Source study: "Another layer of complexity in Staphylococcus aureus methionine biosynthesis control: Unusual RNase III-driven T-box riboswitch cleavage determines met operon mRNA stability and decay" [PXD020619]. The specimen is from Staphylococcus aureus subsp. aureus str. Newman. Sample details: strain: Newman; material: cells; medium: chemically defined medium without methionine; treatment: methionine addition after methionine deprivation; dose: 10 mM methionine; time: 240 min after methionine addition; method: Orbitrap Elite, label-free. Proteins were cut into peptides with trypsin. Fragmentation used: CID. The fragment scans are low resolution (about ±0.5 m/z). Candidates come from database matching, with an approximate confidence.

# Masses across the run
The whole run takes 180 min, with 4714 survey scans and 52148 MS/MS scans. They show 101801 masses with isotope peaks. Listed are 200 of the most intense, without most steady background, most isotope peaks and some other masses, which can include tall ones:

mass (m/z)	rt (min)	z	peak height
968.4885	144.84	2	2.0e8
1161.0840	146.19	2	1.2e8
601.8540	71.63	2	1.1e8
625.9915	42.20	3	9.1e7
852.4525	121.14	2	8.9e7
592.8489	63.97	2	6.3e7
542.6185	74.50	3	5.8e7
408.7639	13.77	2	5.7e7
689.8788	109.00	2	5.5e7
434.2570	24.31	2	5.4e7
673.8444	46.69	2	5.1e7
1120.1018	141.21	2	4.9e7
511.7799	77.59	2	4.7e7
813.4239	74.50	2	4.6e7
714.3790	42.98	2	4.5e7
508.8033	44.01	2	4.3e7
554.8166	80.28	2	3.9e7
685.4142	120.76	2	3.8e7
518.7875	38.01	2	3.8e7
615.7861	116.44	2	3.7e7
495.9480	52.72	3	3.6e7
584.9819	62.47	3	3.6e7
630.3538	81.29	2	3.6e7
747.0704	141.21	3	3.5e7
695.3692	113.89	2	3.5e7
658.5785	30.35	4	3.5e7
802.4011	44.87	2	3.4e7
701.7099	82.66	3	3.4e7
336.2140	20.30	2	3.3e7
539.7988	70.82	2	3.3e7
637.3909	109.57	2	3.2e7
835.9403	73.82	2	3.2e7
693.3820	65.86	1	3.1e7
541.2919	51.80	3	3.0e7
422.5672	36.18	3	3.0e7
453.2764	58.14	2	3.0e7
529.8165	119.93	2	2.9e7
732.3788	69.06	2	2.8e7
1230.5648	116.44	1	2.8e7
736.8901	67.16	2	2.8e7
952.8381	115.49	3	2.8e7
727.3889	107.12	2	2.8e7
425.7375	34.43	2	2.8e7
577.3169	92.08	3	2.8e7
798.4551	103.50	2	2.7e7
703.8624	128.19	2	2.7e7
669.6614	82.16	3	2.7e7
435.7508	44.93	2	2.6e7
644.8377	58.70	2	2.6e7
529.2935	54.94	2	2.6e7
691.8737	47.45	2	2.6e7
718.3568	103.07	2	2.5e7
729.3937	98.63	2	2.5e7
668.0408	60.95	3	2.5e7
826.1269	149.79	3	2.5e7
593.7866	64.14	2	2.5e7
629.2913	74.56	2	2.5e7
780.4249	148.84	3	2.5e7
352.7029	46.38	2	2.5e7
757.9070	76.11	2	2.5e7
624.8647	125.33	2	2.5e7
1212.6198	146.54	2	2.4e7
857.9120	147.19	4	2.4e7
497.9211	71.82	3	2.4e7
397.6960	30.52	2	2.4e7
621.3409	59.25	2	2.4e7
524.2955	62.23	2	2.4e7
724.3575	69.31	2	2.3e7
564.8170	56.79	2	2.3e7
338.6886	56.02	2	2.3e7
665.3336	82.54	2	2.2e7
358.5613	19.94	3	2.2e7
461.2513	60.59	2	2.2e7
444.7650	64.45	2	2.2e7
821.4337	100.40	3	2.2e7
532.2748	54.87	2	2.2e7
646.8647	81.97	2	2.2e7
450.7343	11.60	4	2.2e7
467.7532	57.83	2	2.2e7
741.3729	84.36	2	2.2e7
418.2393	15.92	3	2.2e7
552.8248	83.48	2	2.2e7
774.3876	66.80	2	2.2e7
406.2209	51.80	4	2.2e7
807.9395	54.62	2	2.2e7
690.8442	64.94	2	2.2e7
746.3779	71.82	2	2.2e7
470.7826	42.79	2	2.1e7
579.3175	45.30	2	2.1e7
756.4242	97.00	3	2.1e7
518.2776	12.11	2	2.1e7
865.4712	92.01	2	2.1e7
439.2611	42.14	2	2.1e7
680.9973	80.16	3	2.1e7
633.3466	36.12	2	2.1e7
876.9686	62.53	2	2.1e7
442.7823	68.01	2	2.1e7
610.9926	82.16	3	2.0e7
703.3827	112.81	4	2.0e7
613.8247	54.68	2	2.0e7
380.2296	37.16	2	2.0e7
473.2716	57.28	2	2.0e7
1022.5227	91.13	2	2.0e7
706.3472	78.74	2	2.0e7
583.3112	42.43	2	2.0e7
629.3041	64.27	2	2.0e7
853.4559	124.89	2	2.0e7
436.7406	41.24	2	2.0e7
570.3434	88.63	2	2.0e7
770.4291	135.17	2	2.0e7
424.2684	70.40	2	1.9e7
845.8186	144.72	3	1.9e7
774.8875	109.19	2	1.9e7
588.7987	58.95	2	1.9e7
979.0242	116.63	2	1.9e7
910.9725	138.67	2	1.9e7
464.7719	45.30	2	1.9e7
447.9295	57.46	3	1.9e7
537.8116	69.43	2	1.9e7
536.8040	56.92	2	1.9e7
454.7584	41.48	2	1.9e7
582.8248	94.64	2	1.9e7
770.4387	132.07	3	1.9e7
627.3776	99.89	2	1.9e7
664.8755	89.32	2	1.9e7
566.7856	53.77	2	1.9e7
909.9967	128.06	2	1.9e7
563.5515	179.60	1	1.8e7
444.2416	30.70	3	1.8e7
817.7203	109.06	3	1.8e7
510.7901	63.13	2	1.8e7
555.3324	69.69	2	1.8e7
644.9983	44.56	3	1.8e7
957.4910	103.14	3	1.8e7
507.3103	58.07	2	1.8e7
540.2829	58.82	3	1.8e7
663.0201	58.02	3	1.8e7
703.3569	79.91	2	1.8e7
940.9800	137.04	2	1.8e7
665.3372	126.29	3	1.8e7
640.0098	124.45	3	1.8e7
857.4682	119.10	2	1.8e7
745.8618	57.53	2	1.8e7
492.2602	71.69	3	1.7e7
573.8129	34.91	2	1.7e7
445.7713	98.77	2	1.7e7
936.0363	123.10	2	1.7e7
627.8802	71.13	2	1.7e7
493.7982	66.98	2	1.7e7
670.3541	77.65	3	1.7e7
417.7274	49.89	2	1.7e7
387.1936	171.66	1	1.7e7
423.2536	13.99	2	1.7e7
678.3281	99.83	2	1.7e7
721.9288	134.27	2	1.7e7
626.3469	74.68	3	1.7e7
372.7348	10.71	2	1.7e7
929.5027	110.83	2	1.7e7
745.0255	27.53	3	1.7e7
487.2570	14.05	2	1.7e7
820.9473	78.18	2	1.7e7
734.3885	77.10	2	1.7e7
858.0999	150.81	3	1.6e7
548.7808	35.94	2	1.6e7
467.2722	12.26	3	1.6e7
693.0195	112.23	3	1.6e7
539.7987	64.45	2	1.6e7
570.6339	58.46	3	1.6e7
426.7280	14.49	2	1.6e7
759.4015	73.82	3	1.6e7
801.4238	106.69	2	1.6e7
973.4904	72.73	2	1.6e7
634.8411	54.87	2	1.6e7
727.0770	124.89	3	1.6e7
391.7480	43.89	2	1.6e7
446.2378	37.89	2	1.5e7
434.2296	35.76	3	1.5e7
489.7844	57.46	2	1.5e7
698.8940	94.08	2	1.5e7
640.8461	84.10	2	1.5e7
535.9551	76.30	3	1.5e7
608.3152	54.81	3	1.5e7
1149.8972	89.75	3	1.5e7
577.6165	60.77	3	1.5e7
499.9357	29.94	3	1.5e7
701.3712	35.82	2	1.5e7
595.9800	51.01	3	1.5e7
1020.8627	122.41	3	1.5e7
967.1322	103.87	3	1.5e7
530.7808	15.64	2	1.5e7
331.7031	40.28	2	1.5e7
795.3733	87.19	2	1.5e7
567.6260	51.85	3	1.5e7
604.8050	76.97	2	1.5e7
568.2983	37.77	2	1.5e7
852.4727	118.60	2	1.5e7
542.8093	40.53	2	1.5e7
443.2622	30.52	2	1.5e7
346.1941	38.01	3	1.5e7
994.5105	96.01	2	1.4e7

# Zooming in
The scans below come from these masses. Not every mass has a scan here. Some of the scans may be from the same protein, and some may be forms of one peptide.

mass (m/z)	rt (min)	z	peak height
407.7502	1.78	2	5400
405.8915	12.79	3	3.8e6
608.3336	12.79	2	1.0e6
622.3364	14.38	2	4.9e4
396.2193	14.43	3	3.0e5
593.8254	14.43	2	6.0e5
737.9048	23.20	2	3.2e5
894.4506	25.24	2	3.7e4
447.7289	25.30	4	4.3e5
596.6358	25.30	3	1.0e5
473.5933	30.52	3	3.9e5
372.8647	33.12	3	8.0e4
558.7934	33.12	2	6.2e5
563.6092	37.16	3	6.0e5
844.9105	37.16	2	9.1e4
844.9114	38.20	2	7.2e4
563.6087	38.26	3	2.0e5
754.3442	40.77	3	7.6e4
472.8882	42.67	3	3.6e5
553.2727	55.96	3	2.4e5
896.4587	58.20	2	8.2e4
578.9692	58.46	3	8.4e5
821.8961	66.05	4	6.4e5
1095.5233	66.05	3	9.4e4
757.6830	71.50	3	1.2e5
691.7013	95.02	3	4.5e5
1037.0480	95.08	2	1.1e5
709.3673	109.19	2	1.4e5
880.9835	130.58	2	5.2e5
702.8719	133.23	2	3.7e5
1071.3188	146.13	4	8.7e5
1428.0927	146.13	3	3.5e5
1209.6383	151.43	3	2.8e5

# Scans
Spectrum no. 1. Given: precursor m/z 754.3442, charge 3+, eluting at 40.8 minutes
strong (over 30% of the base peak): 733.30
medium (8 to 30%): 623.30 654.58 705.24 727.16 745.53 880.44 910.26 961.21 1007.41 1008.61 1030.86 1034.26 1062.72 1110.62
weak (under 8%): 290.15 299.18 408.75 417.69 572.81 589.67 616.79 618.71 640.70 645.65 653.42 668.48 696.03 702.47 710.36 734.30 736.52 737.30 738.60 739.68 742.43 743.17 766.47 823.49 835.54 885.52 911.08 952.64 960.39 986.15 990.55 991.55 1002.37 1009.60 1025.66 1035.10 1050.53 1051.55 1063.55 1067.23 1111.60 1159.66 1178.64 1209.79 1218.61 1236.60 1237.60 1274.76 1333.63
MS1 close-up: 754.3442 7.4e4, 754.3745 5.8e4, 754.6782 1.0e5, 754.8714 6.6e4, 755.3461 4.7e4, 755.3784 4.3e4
Peaks accounted for: 1050.53: y9; 1236.60: y11 +GE; 668.48: y12++ +V; 910.26: y16++; 1034.26: y18++ +M(ox)T; 1062.72: y19++ +G; 653.42: b6; 766.47: b7 +I; 986.15: b17++; 1007.41: b9-H2O; 705.24: y6 or b13-H2O++; 1051.55: y9 isotope; 1237.60: y11 isotope
Likeliest peptide: HGM(ox)TPIIC(cam)VGETDEERESGK [0.99]
Protein: Triosephosphate isomerase (tpiA, A6QF83)

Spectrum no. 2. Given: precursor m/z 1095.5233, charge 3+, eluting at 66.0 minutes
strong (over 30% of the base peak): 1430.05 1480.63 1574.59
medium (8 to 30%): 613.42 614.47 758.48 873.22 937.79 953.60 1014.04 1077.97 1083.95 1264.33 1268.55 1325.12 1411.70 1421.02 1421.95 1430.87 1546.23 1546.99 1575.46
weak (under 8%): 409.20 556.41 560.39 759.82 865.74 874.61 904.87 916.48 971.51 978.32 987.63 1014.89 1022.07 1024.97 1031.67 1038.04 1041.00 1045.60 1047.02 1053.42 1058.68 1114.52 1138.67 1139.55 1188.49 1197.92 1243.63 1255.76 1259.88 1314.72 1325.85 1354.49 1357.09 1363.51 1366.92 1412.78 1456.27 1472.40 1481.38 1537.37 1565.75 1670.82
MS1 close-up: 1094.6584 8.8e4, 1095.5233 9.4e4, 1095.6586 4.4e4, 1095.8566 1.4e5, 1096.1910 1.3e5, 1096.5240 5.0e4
Peaks accounted for: 560.39: y5; 758.48: y7 +VV; 987.63: y9 +ND; 1058.68: y10 +A; 1243.63: y12 +GK; 873.22: y16++; 937.79: y17++ +E; 1045.60: y19++ +TD; 1138.67: y21++ +GE; 1325.12: y24++ +IC(cam)V; 1430.05: y26++ +PI; 953.60: y26+++; 1480.63: y27++ +T; 1546.23: y28++ +M; 1574.59: y29++ +G; 1411.70: b13; 1264.33: b23++; 1456.27: b27++; 1014.04: b28+++ +Q; 409.20: b4-H2O; 1268.55: y23++ or a12; 1421.02: y26-H2O++ or y26-NH3++; 1412.78: b13 isotope
Likeliest peptide: HGMTPIIC(cam)VGETDEERESGKANDVVGEQVK [0.99]
Protein: Triosephosphate isomerase (tpiA, A6QF83)

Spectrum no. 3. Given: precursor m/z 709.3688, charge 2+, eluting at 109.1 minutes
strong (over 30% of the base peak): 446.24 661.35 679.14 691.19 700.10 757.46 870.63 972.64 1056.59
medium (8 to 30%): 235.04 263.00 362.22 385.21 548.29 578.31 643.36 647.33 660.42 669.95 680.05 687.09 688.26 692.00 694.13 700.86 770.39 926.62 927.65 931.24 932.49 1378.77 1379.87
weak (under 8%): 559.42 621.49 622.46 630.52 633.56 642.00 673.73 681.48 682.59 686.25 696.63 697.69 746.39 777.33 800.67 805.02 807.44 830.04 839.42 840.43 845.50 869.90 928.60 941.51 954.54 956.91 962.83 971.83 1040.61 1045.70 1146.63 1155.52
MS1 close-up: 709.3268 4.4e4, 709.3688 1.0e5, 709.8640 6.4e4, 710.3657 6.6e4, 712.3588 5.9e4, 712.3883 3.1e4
Peaks accounted for: 446.24: y4; 559.42: y5 +L; 660.42: y6 +T; 757.46: y7 +P; 870.63: y8 +L; 941.51: y9 +A; 1056.59: y10 +N(deam); 1155.52: y11 +V; 578.31: y11++; 263.00: b2 +DF; 362.22: b3 +V; 548.29: b5 +N(deam)A; 661.35: b6 +L; 972.64: b9 +PTL; 954.54: b9-H2O; 235.04: a2; 643.36: b6-H2O or y6-NH3; 700.10: parent-H2O++
Likeliest peptide: DFVN(deam)ALPTLPDSK [0.90]
Protein: Triosephosphate isomerase (tpiA, A6QF83)

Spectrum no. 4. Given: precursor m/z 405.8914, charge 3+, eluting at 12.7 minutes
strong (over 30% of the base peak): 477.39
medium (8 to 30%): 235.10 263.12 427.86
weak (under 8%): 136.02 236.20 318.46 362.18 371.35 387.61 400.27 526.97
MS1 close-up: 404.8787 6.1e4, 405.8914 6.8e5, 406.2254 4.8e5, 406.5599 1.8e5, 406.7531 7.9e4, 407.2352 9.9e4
Peaks accounted for: 371.35: y6++; 427.86: y7++ +I; 477.39: y8++ +V; 526.97: y9++ +V; 263.12: b2 +YV; 362.18: b3 +V; 235.10: a2
Likeliest peptide: YVVIGHSERR [0.90]
Protein: Triosephosphate isomerase (tpiA, A6QF83)

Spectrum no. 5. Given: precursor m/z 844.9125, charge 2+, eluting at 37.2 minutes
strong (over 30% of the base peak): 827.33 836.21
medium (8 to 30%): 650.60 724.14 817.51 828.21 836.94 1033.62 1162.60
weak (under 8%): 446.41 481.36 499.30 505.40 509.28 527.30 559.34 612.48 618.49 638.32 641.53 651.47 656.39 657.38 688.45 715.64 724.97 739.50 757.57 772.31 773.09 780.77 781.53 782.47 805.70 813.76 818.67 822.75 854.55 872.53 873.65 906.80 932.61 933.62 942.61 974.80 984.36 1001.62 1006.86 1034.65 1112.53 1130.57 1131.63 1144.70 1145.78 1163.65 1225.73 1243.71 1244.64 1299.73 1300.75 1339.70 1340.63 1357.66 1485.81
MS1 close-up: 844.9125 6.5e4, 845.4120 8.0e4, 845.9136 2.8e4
Peaks accounted for: 446.41: y3 +NK(cam)K; 559.34: y4 +I; 688.45: y5 +E; 817.51: y6 +E; 932.61: y7 +D; 1033.62: y8 +T; 1162.60: y9 +E; 1299.73: y10 +H; 650.60: y10++; 724.14: y11++ +F; 527.30: b4; 656.39: b5 +E; 757.57: b6 +T; 872.53: b7 +D; 1001.62: b8 +E; 1130.57: b9 +E; 1243.71: b10 +I; 1357.66: b11 +N; 1144.70: y9-H2O; 509.28: b4-H2O; 638.32: b5-H2O; 739.50: b6-H2O; 854.55: b7-H2O; 1112.53: b9-H2O; 1225.73: b10-H2O; 1339.70: b11-H2O; 836.21: parent-H2O++; 657.38: b5 isotope; 818.67: y6 isotope; 873.65: b7 isotope; 933.62: y7 isotope; 1034.65: y8 isotope; 1145.78: y9-H2O isotope; 1163.65: y9 isotope; 1244.64: b10 isotope
Likeliest peptide: ELFHETDEEINK(cam)K [0.65]; alternatively ELFHETDEEINKK(cam) [0.10]
The peaks do not settle the modification site.
Protein: Triosephosphate isomerase (tpiA, A6QF83), if the peptide is right

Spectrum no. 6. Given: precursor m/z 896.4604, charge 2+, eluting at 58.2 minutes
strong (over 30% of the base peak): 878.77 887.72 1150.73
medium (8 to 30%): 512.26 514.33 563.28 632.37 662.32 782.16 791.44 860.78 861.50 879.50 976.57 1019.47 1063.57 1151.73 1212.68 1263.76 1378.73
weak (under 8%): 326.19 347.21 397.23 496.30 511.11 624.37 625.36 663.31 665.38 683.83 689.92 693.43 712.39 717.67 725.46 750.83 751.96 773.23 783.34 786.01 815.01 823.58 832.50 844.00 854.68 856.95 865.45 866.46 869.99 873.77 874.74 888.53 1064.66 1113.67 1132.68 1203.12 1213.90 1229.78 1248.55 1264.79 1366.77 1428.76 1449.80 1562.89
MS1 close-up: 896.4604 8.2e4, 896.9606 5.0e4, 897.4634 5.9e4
Peaks accounted for: 347.21: y3 +ATR; 563.28: y5 +SE; 662.32: y6 +V; 791.44: y7 +E; 976.57: y8 +K(cam); 1063.57: y9 +S; 1150.73: y10 +S; 1263.76: y11 +L; 632.37: y11++; 1378.73: y12 +D; 689.92: y12++; 1449.80: y13 +A; 725.46: y13++; 1562.89: y14 +I; 782.16: y14++; 832.50: y15++ +T; 1229.78: b11; 1132.68: y10-H2O; 326.19: b3-NH3; 397.23: b4-NH3; 512.26: b5-NH3; 624.37: b6-H2O; 625.36: b6-NH3; 712.39: b7-NH3; 1113.67: b10-NH3; 1212.68: b11-NH3; 1428.76: b13-NH3; 887.72: parent-H2O++; 663.31: y6 isotope; 1064.66: y9 isotope; 1151.73: y10 isotope; 1264.79: y11 isotope
Likeliest peptide: QTIADLSSK(cam)EVSEATR [0.75]
Protein: Triosephosphate isomerase (tpiA, A6QF83), if the peptide is right

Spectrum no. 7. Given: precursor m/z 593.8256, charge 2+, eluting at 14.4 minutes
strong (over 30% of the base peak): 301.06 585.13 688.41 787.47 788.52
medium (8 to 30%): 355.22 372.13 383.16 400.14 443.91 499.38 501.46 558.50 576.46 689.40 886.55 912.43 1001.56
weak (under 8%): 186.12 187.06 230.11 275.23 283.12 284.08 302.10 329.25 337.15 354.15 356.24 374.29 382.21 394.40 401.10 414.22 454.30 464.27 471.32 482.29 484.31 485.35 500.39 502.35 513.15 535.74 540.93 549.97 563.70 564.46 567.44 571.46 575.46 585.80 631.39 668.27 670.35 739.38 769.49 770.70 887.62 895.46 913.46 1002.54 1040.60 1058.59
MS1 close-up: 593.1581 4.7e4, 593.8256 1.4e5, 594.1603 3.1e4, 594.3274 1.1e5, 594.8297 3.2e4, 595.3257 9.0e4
Peaks accounted for: 275.23: y2 +KK; 374.29: y3 +V; 502.35: y4 +Q; 631.39: y5 +E; 688.41: y6 +G; 787.47: y7 +V; 886.55: y8 +V; 443.91: y8++; 1001.56: y9 +D; 501.46: y9++; 558.50: y10++ +N; 186.12: b2 +AN; 301.06: b3 +D; 400.14: b4 +V; 499.38: b5 +V; 912.43: b9; 1040.60: b10 +K; 484.31: y4-H2O; 485.35: y4-NH3; 670.35: y6-H2O; 769.49: y7-H2O; 283.12: b3-H2O; 284.08: b3-NH3; 382.21: b4-H2O; 383.16: b4-NH3; 482.29: b5-NH3; 668.27: b7-NH3; 895.46: b9-NH3; 372.13: a4; 585.13: parent-H2O++; 401.10: b4 isotope; 500.39: b5 isotope; 689.40: y6 isotope; 788.52: y7 isotope; 887.62: y8 isotope; 913.46: b9 isotope; 1002.54: y9 isotope
Likeliest peptide: ANDVVGEQVKK [0.99]
Protein: Triosephosphate isomerase (tpiA, A6QF83)

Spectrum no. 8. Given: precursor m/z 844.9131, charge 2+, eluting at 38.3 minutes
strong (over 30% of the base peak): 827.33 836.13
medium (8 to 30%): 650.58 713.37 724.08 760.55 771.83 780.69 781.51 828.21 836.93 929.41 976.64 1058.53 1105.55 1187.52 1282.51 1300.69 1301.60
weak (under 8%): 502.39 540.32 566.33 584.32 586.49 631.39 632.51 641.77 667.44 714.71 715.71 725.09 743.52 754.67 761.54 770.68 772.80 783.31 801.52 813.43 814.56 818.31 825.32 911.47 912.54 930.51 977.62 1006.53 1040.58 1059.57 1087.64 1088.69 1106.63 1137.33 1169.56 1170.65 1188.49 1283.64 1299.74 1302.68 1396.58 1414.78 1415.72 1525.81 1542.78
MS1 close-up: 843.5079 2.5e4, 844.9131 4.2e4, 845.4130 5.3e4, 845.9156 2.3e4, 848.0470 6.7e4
Peaks accounted for: 502.39: y4; 631.39: y5 +E; 760.55: y6 +E; 976.64: y8 +TD; 1105.55: y9 +E; 1299.74: y10 +H(cam); 650.58: y10++; 724.08: y11++ +F; 780.69: y12++ +L; 584.32: b4; 713.37: b5 +E; 929.41: b7 +TD; 1058.53: b8 +E; 1187.52: b9 +E; 1300.69: b10 +I; 1414.78: b11 +N; 743.52: y6-NH3; 1087.64: y9-H2O; 566.33: b4-H2O; 911.47: b7-H2O; 1040.58: b8-H2O; 1169.56: b9-H2O; 1396.58: b11-H2O; 1525.81: b12-NH3; 1282.51: b10-H2O or y10-NH3; 836.13: parent-H2O++; 761.54: y6 isotope; 912.54: b7-H2O isotope; 930.51: b7 isotope; 977.62: y8 isotope; 1059.57: b8 isotope; 1106.63: y9 isotope; 1170.65: b9-H2O isotope; 1188.49: b9 isotope; 1301.60: b10 isotope; 1415.72: b11 isotope
Likeliest peptide: ELFH(cam)ETDEEINKK [0.90]
Protein: Triosephosphate isomerase (tpiA, A6QF83)

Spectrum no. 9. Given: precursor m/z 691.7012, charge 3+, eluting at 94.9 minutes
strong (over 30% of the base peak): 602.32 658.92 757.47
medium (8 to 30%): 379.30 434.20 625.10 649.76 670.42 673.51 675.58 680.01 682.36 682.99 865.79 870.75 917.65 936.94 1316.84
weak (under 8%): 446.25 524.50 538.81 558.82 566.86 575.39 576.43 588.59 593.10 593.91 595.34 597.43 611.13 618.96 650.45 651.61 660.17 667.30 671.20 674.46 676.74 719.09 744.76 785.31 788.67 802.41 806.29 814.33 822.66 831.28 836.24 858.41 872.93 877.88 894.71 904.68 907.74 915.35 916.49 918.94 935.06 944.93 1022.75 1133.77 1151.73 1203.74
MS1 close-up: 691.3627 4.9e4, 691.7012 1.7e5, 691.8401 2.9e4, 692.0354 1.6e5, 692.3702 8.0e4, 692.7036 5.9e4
Against scan 3, the neutral mass is about 655.36 Da heavier. Shared peaks include scan 3's y4, y7 and y8. Moved by the same mass: that scan's b5 to 1203.74 (b11 here), b6 to 1316.84 (b12 here).
Peaks accounted for: 446.25: y4; 757.47: y7 +PTL; 379.30: y7++; 870.75: y8 +L; 936.94: y17++; 625.10: y17+++; 566.86: b10++; 1203.74: b11 +A; 602.32: b11++; 1316.84: b12 +L; 658.92: b12++
Likeliest peptide: TVQEAKDFVNALPTLPDSK [0.99]
Protein: Triosephosphate isomerase (tpiA, A6QF83)

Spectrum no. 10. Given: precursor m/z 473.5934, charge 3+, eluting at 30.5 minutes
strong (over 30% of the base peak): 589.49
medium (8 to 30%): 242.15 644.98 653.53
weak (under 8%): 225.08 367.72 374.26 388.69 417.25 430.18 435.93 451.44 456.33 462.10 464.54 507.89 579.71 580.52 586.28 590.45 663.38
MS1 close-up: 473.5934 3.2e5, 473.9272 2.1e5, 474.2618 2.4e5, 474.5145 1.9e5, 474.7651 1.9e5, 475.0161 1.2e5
Peaks accounted for: 586.28: y5; 507.89: y10++; 589.49: y11++ +Y; 653.53: y12++ +Q; 435.93: y12+++; 242.15: b2 +IQ; 462.10: b4 +YG; 225.08: b2-NH3
Likeliest peptide: IQYGGSVKPN(deam)NIK [0.80]; alternatively IQYGGSVKPNN(deam)IK [0.15]
The peaks do not settle the modification site.
Protein: Triosephosphate isomerase (tpiA, A6QF83)

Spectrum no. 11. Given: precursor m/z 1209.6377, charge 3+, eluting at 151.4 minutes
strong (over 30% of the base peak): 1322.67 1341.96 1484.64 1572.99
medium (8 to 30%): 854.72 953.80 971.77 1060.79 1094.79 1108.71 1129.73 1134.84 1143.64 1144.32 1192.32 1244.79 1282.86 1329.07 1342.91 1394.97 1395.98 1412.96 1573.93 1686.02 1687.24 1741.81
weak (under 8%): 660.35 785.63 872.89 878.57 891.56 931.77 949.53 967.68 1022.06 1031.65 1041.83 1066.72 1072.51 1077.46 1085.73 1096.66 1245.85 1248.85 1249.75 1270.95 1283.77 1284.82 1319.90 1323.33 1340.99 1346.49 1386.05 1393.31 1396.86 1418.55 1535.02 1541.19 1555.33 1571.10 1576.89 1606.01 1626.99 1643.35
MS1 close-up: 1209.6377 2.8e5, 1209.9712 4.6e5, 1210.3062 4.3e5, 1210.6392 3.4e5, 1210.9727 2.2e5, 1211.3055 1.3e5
Peaks accounted for: 931.77: y9; 1060.79: y10 +Q(deam); 1244.79: y12 +AI; 1341.96: y13 +P; 1412.96: y14 +A; 1572.99: y15 +C(cam); 1686.02: y16 +I; 1329.07: y25++; 1484.64: y28++ +PTL; 1541.19: y29++ +L; 660.35: b6; 1270.95: b12; 1626.99: b15 +KEV; 878.57: b16++ +E; 1143.64: b21++; 1192.32: b22++ +P; 1394.97: y14-H2O; 1395.98: y14-NH3; 953.80: b9-H2O; 1134.84: b21-H2O++; 971.77: b18++ or b9; 1245.85: y12 isotope; 1342.91: y13 isotope; 1396.86: y14-NH3 isotope; 1573.93: y15 isotope
Likeliest peptide: DFVNALPTLPDSKEVESVIC(cam)APAIQ(deam)LDALTTAVK [0.85]
Protein: Triosephosphate isomerase (tpiA, A6QF83)

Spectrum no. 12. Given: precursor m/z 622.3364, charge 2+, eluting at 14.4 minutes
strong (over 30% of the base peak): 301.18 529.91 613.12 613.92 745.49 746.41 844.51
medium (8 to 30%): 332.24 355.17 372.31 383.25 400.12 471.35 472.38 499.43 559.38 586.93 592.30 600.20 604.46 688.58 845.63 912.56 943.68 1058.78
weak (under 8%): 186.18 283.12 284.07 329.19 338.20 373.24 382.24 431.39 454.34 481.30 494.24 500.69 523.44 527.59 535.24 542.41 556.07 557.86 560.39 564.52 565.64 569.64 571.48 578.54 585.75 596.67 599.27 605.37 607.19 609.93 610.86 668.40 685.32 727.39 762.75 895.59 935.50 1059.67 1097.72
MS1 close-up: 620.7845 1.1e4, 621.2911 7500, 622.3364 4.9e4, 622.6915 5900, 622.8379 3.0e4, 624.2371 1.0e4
Against scan 7, this peptide measures about 57.02 Da heavier. Recurring here: scan 7's b2, b3, b4, b5 and b9. Moved by the same mass: scan 7's b10 to 1097.72, y2 to 332.24, y3 to 431.39, y4 to 559.38, y5 to 688.58.
Peaks accounted for: 332.24: y2 +K(cam)K; 431.39: y3 +V; 559.38: y4 +Q; 688.58: y5 +E; 745.49: y6 +G; 844.51: y7 +V; 943.68: y8 +V; 472.38: y8++; 1058.78: y9 +D; 529.91: y9++; 586.93: y10++ +N; 186.18: b2 +AN; 301.18: b3 +D; 400.12: b4 +V; 499.43: b5 +V; 685.32: b7 +GE; 912.56: b9 +QV; 1097.72: b10 +K(cam); 542.41: y4-NH3; 727.39: y6-H2O; 283.12: b3-H2O; 284.07: b3-NH3; 382.24: b4-H2O; 383.25: b4-NH3; 481.30: b5-H2O; 668.40: b7-NH3; 895.59: b9-NH3; 372.31: a4; 471.35: a5; 613.12: parent-H2O++; 560.39: y4 isotope; 746.41: y6 isotope; 845.63: y7 isotope; 1059.67: y9 isotope
Likeliest peptide: ANDVVGEQVK(cam)K [0.90]
Protein: Triosephosphate isomerase (tpiA, A6QF83)

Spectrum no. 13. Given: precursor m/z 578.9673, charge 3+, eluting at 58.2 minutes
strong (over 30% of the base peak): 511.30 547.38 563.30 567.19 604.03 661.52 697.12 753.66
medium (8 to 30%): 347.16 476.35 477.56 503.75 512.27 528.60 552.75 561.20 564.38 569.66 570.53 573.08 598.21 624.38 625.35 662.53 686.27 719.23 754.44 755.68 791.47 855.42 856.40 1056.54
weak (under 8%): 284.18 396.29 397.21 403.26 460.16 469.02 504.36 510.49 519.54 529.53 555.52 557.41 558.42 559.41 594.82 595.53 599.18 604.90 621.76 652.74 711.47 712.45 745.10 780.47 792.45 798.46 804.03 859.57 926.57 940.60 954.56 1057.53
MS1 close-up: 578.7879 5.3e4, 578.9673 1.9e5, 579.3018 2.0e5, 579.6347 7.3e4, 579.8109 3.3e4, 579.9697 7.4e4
Peaks accounted for: 347.16: y3 +ATR; 476.35: y4 +E; 563.30: y5 +S; 791.47: y7 +EV; 503.75: y9++ +SK; 547.38: y10++ +S; 604.03: y11++ +L; 661.52: y12++ +D; 697.12: y13++ +A; 753.66: y14++ +I; 804.03: y15++ +T; 511.30: b5-H2O; 624.38: b6-H2O; 625.35: b6-NH3; 711.47: b7-H2O; 798.46: b8-H2O; 926.57: b9-H2O; 528.60: b10-H2O++; 573.08: parent-H2O+++; 512.27: b5-H2O isotope; 564.38: y5 isotope; 792.45: y7 isotope
Likeliest peptide: QTIADLSSKEVSEATR [0.99]
Protein: Triosephosphate isomerase (tpiA, A6QF83)

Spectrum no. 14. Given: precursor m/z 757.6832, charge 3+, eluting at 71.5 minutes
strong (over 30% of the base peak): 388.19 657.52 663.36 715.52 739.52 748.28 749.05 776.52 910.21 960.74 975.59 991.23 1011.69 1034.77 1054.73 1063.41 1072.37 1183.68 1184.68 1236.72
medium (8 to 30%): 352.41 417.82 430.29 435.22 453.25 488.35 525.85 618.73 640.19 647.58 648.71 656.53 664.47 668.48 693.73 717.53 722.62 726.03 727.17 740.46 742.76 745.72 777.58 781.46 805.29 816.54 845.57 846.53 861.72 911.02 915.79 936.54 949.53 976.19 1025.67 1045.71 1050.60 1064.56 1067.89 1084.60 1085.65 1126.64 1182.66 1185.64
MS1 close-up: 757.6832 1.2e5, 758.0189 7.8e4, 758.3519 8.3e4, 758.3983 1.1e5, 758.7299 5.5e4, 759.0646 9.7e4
Peaks accounted for: 417.82: y7++; 949.53: y8 +D; 1050.60: y9 +T; 525.85: y9++; 1236.72: y11 +GE; 618.73: y11++; 668.48: y12++ +V; 748.28: y13++ +C(cam); 805.29: y14++ +I; 861.72: y15++ +I; 910.21: y16++ +P; 960.74: y17++ +T; 1054.73: y19++ +GM; 352.41: b3 +YGM; 453.25: b4 +T; 663.36: b6 +PI; 776.52: b7 +I; 936.54: b8 +C(cam); 991.23: b17++; 1034.77: b18++ +S; 1063.41: b19++ +G; 816.54: y7-H2O; 435.22: b4-H2O; 664.47: b6 isotope
Likeliest peptide: YGMTPIIC(cam)VGETDEERESGK [0.99]
Protein: a variant or close relative of Triosephosphate isomerase (tpiA, A6QF83)

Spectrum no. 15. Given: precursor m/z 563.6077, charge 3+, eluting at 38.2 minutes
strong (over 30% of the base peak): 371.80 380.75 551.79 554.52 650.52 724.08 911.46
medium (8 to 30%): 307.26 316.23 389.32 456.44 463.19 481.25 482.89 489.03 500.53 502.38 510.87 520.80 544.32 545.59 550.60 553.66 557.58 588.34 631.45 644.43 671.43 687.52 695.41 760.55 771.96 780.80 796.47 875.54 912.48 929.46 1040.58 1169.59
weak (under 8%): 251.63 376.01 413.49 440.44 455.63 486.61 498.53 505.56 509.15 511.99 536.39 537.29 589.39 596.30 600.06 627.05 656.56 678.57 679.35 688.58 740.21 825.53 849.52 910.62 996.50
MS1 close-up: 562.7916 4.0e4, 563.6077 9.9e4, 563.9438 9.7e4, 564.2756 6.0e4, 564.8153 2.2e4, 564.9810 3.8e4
Peaks accounted for: 389.32: y3 +NKK; 502.38: y4 +I; 251.63: y4++; 631.45: y5 +E; 316.23: y5++; 760.55: y6 +E; 380.75: y6++; 875.54: y7 +D; 489.03: y8++ +T; 553.66: y9++ +E; 650.52: y10++ +H(cam); 724.08: y11++ +F; 780.80: y12++ +L; 929.46: b7; 371.80: y6-H2O++; 544.32: y9-H2O++; 695.41: b5-H2O; 796.47: b6-H2O; 911.46: b7-H2O; 456.44: b7-H2O++; 1040.58: b8-H2O; 1169.59: b9-H2O; 520.80: b8-H2O++ or y12+++; 912.48: b7-H2O isotope
Likeliest peptide: ELFH(cam)ETDEEINKK [0.45]; alternatively ELFHE(cam)TDEEINKK [0.25]
The peaks do not settle the modification site.
Protein: Triosephosphate isomerase (tpiA, A6QF83), if the peptide is right

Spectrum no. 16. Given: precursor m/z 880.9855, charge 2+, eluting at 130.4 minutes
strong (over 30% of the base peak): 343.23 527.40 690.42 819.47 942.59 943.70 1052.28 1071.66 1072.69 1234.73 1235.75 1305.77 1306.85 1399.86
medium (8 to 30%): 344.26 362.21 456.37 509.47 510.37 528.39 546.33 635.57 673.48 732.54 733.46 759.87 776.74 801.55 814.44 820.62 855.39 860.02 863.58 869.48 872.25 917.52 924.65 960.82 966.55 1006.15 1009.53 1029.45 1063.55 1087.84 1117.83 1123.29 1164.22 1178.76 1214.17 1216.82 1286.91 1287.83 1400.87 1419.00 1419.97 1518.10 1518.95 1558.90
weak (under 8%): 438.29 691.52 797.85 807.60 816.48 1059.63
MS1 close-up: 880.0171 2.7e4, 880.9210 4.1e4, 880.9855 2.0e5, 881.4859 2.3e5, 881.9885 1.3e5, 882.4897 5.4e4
Peaks accounted for: 362.21: y4; 546.33: y6 +AI; 732.54: y7 +W; 942.59: y9 +PI; 1071.66: y10 +E; 1234.73: y11 +Y; 1305.77: y12 +A; 343.23: b3 +(cam)-SVV; 456.37: b4 +I; 527.40: b5 +A; 690.42: b6 +Y; 819.47: b7 +E; 1399.86: b12; 924.65: y9-H2O; 438.29: b4-H2O; 509.47: b5-H2O; 673.48: b6-NH3; 801.55: b7-H2O; 872.25: parent-H2O++; 691.52: b6 isotope; 820.62: b7 isotope; 943.70: y9 isotope; 1072.69: y10 isotope; 1235.75: y11 isotope; 1306.85: y12 isotope
Likeliest peptide: (cam)-SVVIAYEPIWAIGTGK [0.65]
Protein: Triosephosphate isomerase (tpiA, A6QF83), if the peptide is right

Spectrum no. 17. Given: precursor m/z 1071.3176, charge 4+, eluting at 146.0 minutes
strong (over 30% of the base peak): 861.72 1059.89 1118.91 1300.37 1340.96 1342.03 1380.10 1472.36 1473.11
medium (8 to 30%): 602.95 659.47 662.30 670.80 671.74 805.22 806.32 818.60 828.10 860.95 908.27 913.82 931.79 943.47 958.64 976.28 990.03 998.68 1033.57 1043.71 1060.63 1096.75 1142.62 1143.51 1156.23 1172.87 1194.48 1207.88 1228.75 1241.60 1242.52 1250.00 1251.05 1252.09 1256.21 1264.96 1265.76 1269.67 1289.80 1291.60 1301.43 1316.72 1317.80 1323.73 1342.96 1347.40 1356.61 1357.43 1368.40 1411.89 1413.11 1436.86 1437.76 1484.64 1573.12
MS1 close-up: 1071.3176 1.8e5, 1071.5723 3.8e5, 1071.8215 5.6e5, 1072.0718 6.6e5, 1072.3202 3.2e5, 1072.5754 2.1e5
Peaks accounted for: 818.60: y8; 931.79: y9 +L; 1059.89: y10 +Q; 1172.87: y11 +I; 1340.96: y13 +PA; 1411.89: y14 +A; 1316.72: b12; 1356.61: b25++; 1342.03: y13 isotope
Likeliest peptide: TVQEAKDFVNALPTLPDSKEVESVIC(cam)APAIQLDALTTAVK [0.90]
Protein: Triosephosphate isomerase (tpiA, A6QF83)

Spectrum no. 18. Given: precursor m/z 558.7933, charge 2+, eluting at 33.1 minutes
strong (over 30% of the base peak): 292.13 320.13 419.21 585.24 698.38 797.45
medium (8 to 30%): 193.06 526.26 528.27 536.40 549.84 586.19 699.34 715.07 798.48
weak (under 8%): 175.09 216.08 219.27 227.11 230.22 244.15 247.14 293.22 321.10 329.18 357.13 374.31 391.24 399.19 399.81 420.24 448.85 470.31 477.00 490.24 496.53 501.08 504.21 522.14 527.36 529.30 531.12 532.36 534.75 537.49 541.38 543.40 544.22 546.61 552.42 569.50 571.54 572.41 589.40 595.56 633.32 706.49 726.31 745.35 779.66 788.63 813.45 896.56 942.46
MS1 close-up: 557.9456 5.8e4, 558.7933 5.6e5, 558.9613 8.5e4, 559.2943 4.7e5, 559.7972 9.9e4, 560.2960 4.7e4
Peaks accounted for: 175.09: y1 +R; 528.27: y4 +HSE; 585.24: y5 +G; 698.38: y6 +I; 797.45: y7 +V; 399.19: y7++; 896.56: y8 +V; 448.85: y8++; 320.13: b2 +(cam)-YV; 419.21: b3 +V; 532.36: b4 +I; 589.40: b5 +G; 726.31: b6 +H; 813.45: b7 +S; 942.46: b8 +E; 193.06: a1; 292.13: a2; 549.84: parent-H2O++; 420.24: b3 isotope; 529.30: y4 isotope; 586.19: y5 isotope; 699.34: y6 isotope; 798.48: y7 isotope
Likeliest peptide: (cam)-YVVIGHSER [0.85]
Protein: Triosephosphate isomerase (tpiA, A6QF83)

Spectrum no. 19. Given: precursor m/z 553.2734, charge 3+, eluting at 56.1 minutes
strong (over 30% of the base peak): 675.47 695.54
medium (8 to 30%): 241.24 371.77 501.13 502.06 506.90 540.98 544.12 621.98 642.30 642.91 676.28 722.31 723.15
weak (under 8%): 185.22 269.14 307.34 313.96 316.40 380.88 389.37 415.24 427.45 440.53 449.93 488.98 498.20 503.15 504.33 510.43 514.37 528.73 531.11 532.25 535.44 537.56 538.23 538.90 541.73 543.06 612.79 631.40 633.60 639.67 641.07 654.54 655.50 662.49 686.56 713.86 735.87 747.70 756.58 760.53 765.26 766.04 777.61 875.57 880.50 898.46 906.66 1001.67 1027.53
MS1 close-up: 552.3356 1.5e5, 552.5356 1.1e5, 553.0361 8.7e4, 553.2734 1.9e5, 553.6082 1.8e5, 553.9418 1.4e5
Against scan 8, the neutral mass is about 31.01 Da lighter. The peaks in common include that scan's y5 and y6. Moved by the same mass: that scan's b7 to 898.46, b8 to 1027.53.
Peaks accounted for: 389.37: y3 +NKK; 631.40: y5 +EI; 760.53: y6 +E; 380.88: y6++; 875.57: y7 +D; 488.98: y8++ +T; 621.98: y10++ +HE; 695.54: y11++ +F; 269.14: b2 +(+26)-EL; 898.46: b7; 1027.53: b8 +E; 514.37: b8++; 371.77: y6-H2O++; 241.24: a2
Likeliest peptide: (+26)-ELFHETDEEINKK [0.85]
Protein: Triosephosphate isomerase (tpiA, A6QF83)

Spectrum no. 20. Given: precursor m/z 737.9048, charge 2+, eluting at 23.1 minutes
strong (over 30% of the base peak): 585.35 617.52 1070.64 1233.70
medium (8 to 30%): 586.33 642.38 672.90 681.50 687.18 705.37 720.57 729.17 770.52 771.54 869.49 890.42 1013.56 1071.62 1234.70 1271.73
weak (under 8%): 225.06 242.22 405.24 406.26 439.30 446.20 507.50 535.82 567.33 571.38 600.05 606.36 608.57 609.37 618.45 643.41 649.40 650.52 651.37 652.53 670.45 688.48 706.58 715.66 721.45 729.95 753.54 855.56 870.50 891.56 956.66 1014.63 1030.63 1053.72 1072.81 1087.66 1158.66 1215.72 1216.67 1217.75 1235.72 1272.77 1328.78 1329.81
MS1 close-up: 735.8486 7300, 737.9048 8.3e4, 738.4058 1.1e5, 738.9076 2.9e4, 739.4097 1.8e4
Peaks accounted for: 585.35: y5; 770.52: y6 +K(cam); 869.49: y7 +V; 956.66: y8 +S; 1013.56: y9 +G; 507.50: y9++; 1070.64: y10 +G; 535.82: y10++; 1233.70: y11 +Y; 617.52: y11++; 681.50: y12++ +Q; 405.24: b3 +IQY; 606.36: b6 +GGS; 705.37: b7 +V; 890.42: b8 +K(cam); 1328.78: b12; 567.33: y5-H2O; 753.54: y6-NH3; 1216.67: y11-NH3; 225.06: b2-NH3; 688.48: b7-NH3; 729.17: parent-H2O++; 586.33: y5 isotope; 771.54: y6 isotope; 870.50: y7 isotope; 891.56: b8 isotope; 1014.63: y9 isotope; 1071.62: y10 isotope; 1217.75: y11-NH3 isotope; 1234.70: y11 isotope; 1329.81: b12 isotope
Likeliest peptide: IQYGGSVK(cam)PNNIK [0.90]
Protein: Triosephosphate isomerase (tpiA, A6QF83)

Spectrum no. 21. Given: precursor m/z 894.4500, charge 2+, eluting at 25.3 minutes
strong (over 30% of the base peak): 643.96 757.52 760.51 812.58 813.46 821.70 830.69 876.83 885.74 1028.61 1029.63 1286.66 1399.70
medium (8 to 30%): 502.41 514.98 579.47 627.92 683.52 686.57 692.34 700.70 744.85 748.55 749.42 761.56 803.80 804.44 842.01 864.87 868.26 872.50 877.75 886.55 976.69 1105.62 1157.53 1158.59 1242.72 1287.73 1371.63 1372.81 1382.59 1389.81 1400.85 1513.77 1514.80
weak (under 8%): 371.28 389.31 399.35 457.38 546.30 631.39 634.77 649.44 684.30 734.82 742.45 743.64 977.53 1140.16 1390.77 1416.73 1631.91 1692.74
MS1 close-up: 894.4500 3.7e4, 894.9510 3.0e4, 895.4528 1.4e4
Compared with scan 8, this peptide measures about 99.07 Da heavier. Shared peaks include scan 8's y4, y5, y6, y8 and y9. Shifted by that mass: scan 8's b4 to 683.52 (b5 here), b5 to 812.58 (b6 here), b7 to 1028.61 (b8 here), b8 to 1157.53 (b9 here), b9 to 1286.66 (b10 here).
Peaks accounted for: 389.31: y3 +NKK; 502.41: y4 +I; 631.39: y5 +E; 760.51: y6 +E; 976.69: y8 +TD; 1105.62: y9 +E; 1242.72: y10 +H; 1389.81: y11 +F; 1631.91: y13 +EL; 399.35: b3 +REL; 546.30: b4 +F; 683.52: b5 +H; 812.58: b6 +E; 457.38: b7++ +T; 1028.61: b8 +D; 514.98: b8++; 1157.53: b9 +E; 579.47: b9++; 1286.66: b10 +E; 643.96: b10++; 1399.70: b11 +I; 700.70: b11++; 1513.77: b12 +N; 757.52: b12++; 821.70: b13++ +K; 742.45: y6-H2O; 686.57: y11-H2O++; 885.74: parent-H2O++; 761.56: y6 isotope; 813.46: b6 isotope; 977.53: y8 isotope; 1029.63: b8 isotope; 1287.73: b10 isotope; 1390.77: y11 isotope; 1400.85: b11 isotope; 1514.80: b12 isotope
Likeliest peptide: RELFHETDEEINKK [0.99]
Protein: Triosephosphate isomerase (tpiA, A6QF83)

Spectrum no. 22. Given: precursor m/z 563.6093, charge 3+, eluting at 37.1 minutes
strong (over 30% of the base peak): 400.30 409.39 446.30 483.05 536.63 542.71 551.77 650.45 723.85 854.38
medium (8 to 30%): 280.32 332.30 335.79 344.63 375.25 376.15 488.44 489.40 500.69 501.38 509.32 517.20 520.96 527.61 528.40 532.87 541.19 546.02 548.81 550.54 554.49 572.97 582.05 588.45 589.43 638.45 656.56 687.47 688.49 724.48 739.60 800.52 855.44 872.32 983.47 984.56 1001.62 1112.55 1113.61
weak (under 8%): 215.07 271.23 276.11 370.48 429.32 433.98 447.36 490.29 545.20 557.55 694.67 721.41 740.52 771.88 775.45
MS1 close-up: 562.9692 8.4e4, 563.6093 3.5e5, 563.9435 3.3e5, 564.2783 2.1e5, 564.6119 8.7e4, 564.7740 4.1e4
Peaks accounted for: 332.30: y2 +K(cam)K; 446.30: y3 +N; 280.32: y4++ +I; 688.49: y5 +E; 409.39: y6++ +E; 517.20: y8++ +TD; 582.05: y9++ +E; 650.45: y10++ +H; 433.98: y10+++; 723.85: y11++ +F; 483.05: y11+++; 520.96: y12+++ +L; 656.56: b5; 872.32: b7 +TD; 1001.62: b8 +E; 501.38: b8++; 429.32: y3-NH3; 400.30: y6-H2O++; 572.97: y9-H2O++; 638.45: b5-H2O; 370.48: b6-H2O++; 983.47: b8-H2O; 1112.55: b9-H2O; 215.07: a2; 447.36: y3 isotope; 984.56: b8-H2O isotope; 1113.61: b9-H2O isotope
Likeliest peptide: ELFHETDEEINK(cam)K [0.75]
Protein: Triosephosphate isomerase (tpiA, A6QF83), if the peptide is right

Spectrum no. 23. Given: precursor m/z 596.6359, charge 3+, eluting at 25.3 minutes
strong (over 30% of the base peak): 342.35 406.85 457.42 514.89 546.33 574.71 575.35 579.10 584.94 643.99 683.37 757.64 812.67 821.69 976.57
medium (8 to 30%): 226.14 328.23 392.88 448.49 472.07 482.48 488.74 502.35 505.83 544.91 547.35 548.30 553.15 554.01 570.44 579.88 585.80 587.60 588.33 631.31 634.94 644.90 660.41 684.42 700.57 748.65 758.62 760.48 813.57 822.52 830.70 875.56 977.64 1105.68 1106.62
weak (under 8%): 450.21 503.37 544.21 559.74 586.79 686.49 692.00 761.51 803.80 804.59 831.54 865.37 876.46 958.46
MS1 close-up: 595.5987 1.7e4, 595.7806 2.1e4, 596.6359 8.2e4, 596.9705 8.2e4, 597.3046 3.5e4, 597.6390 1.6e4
The same neutral mass as scan 21, at another charge and at about the same time. The peaks in common include that scan's b11++, b12++, b13++, y4, y5, y6, y8 and y9.
Peaks accounted for: 502.35: y4; 631.31: y5 +E; 760.48: y6 +E; 875.56: y7 +D; 976.57: y8 +T; 488.74: y8++; 1105.68: y9 +E; 546.33: b4; 683.37: b5 +H; 342.35: b5++; 406.85: b6++ +E; 457.42: b7++ +T; 514.89: b8++ +D; 579.10: b9++ +E; 643.99: b10++ +E; 700.57: b11++ +I; 757.64: b12++ +N; 821.69: b13++ +K; 958.46: y8-H2O; 686.49: y11-H2O++; 448.49: b7-H2O++; 505.83: b8-H2O++; 570.44: b9-H2O++; 634.94: b10-H2O++; 547.35: b4 isotope; 684.42: b5 isotope; 761.51: y6 isotope; 876.46: y7 isotope; 977.64: y8 isotope; 1106.62: y9 isotope
Likeliest peptide: RELFHETDEEINKK [0.99]
Protein: Triosephosphate isomerase (tpiA, A6QF83)

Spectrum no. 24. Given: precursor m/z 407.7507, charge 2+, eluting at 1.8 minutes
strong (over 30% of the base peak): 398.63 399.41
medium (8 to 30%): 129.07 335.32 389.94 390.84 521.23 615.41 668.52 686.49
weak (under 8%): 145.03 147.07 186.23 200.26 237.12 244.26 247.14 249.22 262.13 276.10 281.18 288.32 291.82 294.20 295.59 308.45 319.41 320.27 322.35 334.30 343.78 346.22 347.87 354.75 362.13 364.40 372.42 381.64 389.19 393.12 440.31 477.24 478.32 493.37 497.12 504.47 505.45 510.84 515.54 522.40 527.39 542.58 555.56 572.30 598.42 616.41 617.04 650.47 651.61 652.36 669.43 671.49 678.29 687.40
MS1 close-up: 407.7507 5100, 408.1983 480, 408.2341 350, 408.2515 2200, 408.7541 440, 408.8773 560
Peaks accounted for: 147.07: y1 +K; 294.20: y2 +F; 478.32: y4 +AI; 615.41: y5 +H; 686.49: y6 +A; 200.26: b2 +KA; 521.23: b5 +HAI; 668.52: b6 +F; 129.07: y1-H2O; 650.47: b6-H2O; 398.63: parent-H2O++; 616.41: y5 isotope; 687.40: y6 isotope
Likeliest peptide: KAHAIFK [0.95]
Protein: Triosephosphate isomerase (tpiA, A6QF83)

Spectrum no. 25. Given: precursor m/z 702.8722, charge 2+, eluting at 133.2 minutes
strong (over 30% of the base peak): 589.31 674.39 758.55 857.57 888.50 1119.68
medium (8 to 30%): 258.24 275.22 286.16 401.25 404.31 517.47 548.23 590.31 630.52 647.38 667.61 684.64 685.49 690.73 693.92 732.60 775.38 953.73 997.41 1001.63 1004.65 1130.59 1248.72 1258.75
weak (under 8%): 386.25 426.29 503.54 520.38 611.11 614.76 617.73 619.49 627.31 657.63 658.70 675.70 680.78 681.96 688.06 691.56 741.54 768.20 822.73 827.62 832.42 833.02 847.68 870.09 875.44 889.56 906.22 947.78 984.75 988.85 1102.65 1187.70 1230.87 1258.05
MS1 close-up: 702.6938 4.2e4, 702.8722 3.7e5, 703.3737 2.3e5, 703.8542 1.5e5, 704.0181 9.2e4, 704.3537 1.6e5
Peaks accounted for: 275.22: y3 +GAK; 404.31: y4 +E; 517.47: y5 +L; 630.52: y6 +L; 758.55: y7 +Q; 857.57: y8 +V; 1004.65: y9 +F; 1119.68: y10 +D; 1248.72: y11 +E; 286.16: b2 +(cam)-VE; 401.25: b3 +D; 548.23: b4 +F; 647.38: b5 +V; 775.38: b6 +Q; 888.50: b7 +L; 1001.63: b8 +L; 1130.59: b9 +E; 1187.70: b10 +G; 1258.75: b11 +A; 386.25: y4-H2O; 741.54: y7-NH3; 520.38: a4; 619.49: a5; 258.24: a2 or y3-NH3; 693.92: parent-H2O++; 889.56: b7 isotope
Likeliest peptide: (cam)-VEDFVQLLEGAK [0.85]
Protein: Triosephosphate isomerase (tpiA, A6QF83)

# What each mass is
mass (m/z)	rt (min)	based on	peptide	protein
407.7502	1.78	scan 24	KAHAIFK	tpiA
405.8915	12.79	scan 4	YVVIGHSERR	tpiA
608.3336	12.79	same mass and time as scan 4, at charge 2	YVVIGHSERR	tpiA
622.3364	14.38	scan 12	ANDVVGEQVK(cam)K	tpiA
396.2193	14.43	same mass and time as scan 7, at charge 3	ANDVVGEQVKK	tpiA
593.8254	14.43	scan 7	ANDVVGEQVKK	tpiA
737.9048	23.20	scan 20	IQYGGSVK(cam)PNNIK	tpiA
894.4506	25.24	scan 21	RELFHETDEEINKK	tpiA
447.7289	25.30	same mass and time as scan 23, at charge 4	RELFHETDEEINKK	tpiA
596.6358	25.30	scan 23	RELFHETDEEINKK	tpiA
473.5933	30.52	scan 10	IQYGGSVKPN(deam)NIK (site uncertain)	tpiA
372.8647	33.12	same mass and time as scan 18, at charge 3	(cam)-YVVIGHSER	tpiA
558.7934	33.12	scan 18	(cam)-YVVIGHSER	tpiA
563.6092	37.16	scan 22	ELFHETDEEINK(cam)K (uncertain)	tpiA, if the peptide is right
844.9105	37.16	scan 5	ELFHETDEEINK(cam)K (uncertain)	tpiA, if the peptide is right
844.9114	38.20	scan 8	ELFH(cam)ETDEEINKK	tpiA
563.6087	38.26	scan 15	ELFH(cam)ETDEEINKK (only a guess)	tpiA, if the peptide is right
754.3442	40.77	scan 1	HGM(ox)TPIIC(cam)VGETDEERESGK	tpiA
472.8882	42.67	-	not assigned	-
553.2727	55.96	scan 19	(+26)-ELFHETDEEINKK	tpiA
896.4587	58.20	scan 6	QTIADLSSK(cam)EVSEATR (uncertain)	tpiA, if the peptide is right
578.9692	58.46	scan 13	QTIADLSSKEVSEATR	tpiA
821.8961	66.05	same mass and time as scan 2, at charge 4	HGMTPIIC(cam)VGETDEERESGKANDVVGEQVK	tpiA
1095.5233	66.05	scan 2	HGMTPIIC(cam)VGETDEERESGKANDVVGEQVK	tpiA
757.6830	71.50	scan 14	YGMTPIIC(cam)VGETDEERESGK	a variant or close relative of tpiA
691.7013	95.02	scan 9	TVQEAKDFVNALPTLPDSK	tpiA
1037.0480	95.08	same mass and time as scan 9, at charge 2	TVQEAKDFVNALPTLPDSK	tpiA
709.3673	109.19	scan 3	DFVN(deam)ALPTLPDSK	tpiA
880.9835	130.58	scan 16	(cam)-SVVIAYEPIWAIGTGK (uncertain)	tpiA, if the peptide is right
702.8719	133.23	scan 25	(cam)-VEDFVQLLEGAK	tpiA
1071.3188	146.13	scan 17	TVQEAKDFVNALPTLPDSKEVESVIC(cam)APAIQLDALTTAVK	tpiA
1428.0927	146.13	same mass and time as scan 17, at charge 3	TVQEAKDFVNALPTLPDSKEVESVIC(cam)APAIQLDALTTAVK	tpiA
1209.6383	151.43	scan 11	DFVNALPTLPDSKEVESVIC(cam)APAIQ(deam)LDALTTAVK	tpiA

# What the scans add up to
- Scans 1, 2, 3, 4, 7, 8, 9, 10, 11, 12, 13, 14, 17, 18, 19, 20, 21, 23, 24 and 25: 16 peptides of Triosephosphate isomerase (tpiA, A6QF83) or of its close relatives. Scans 5, 6, 15, 16 and 22 may belong here too.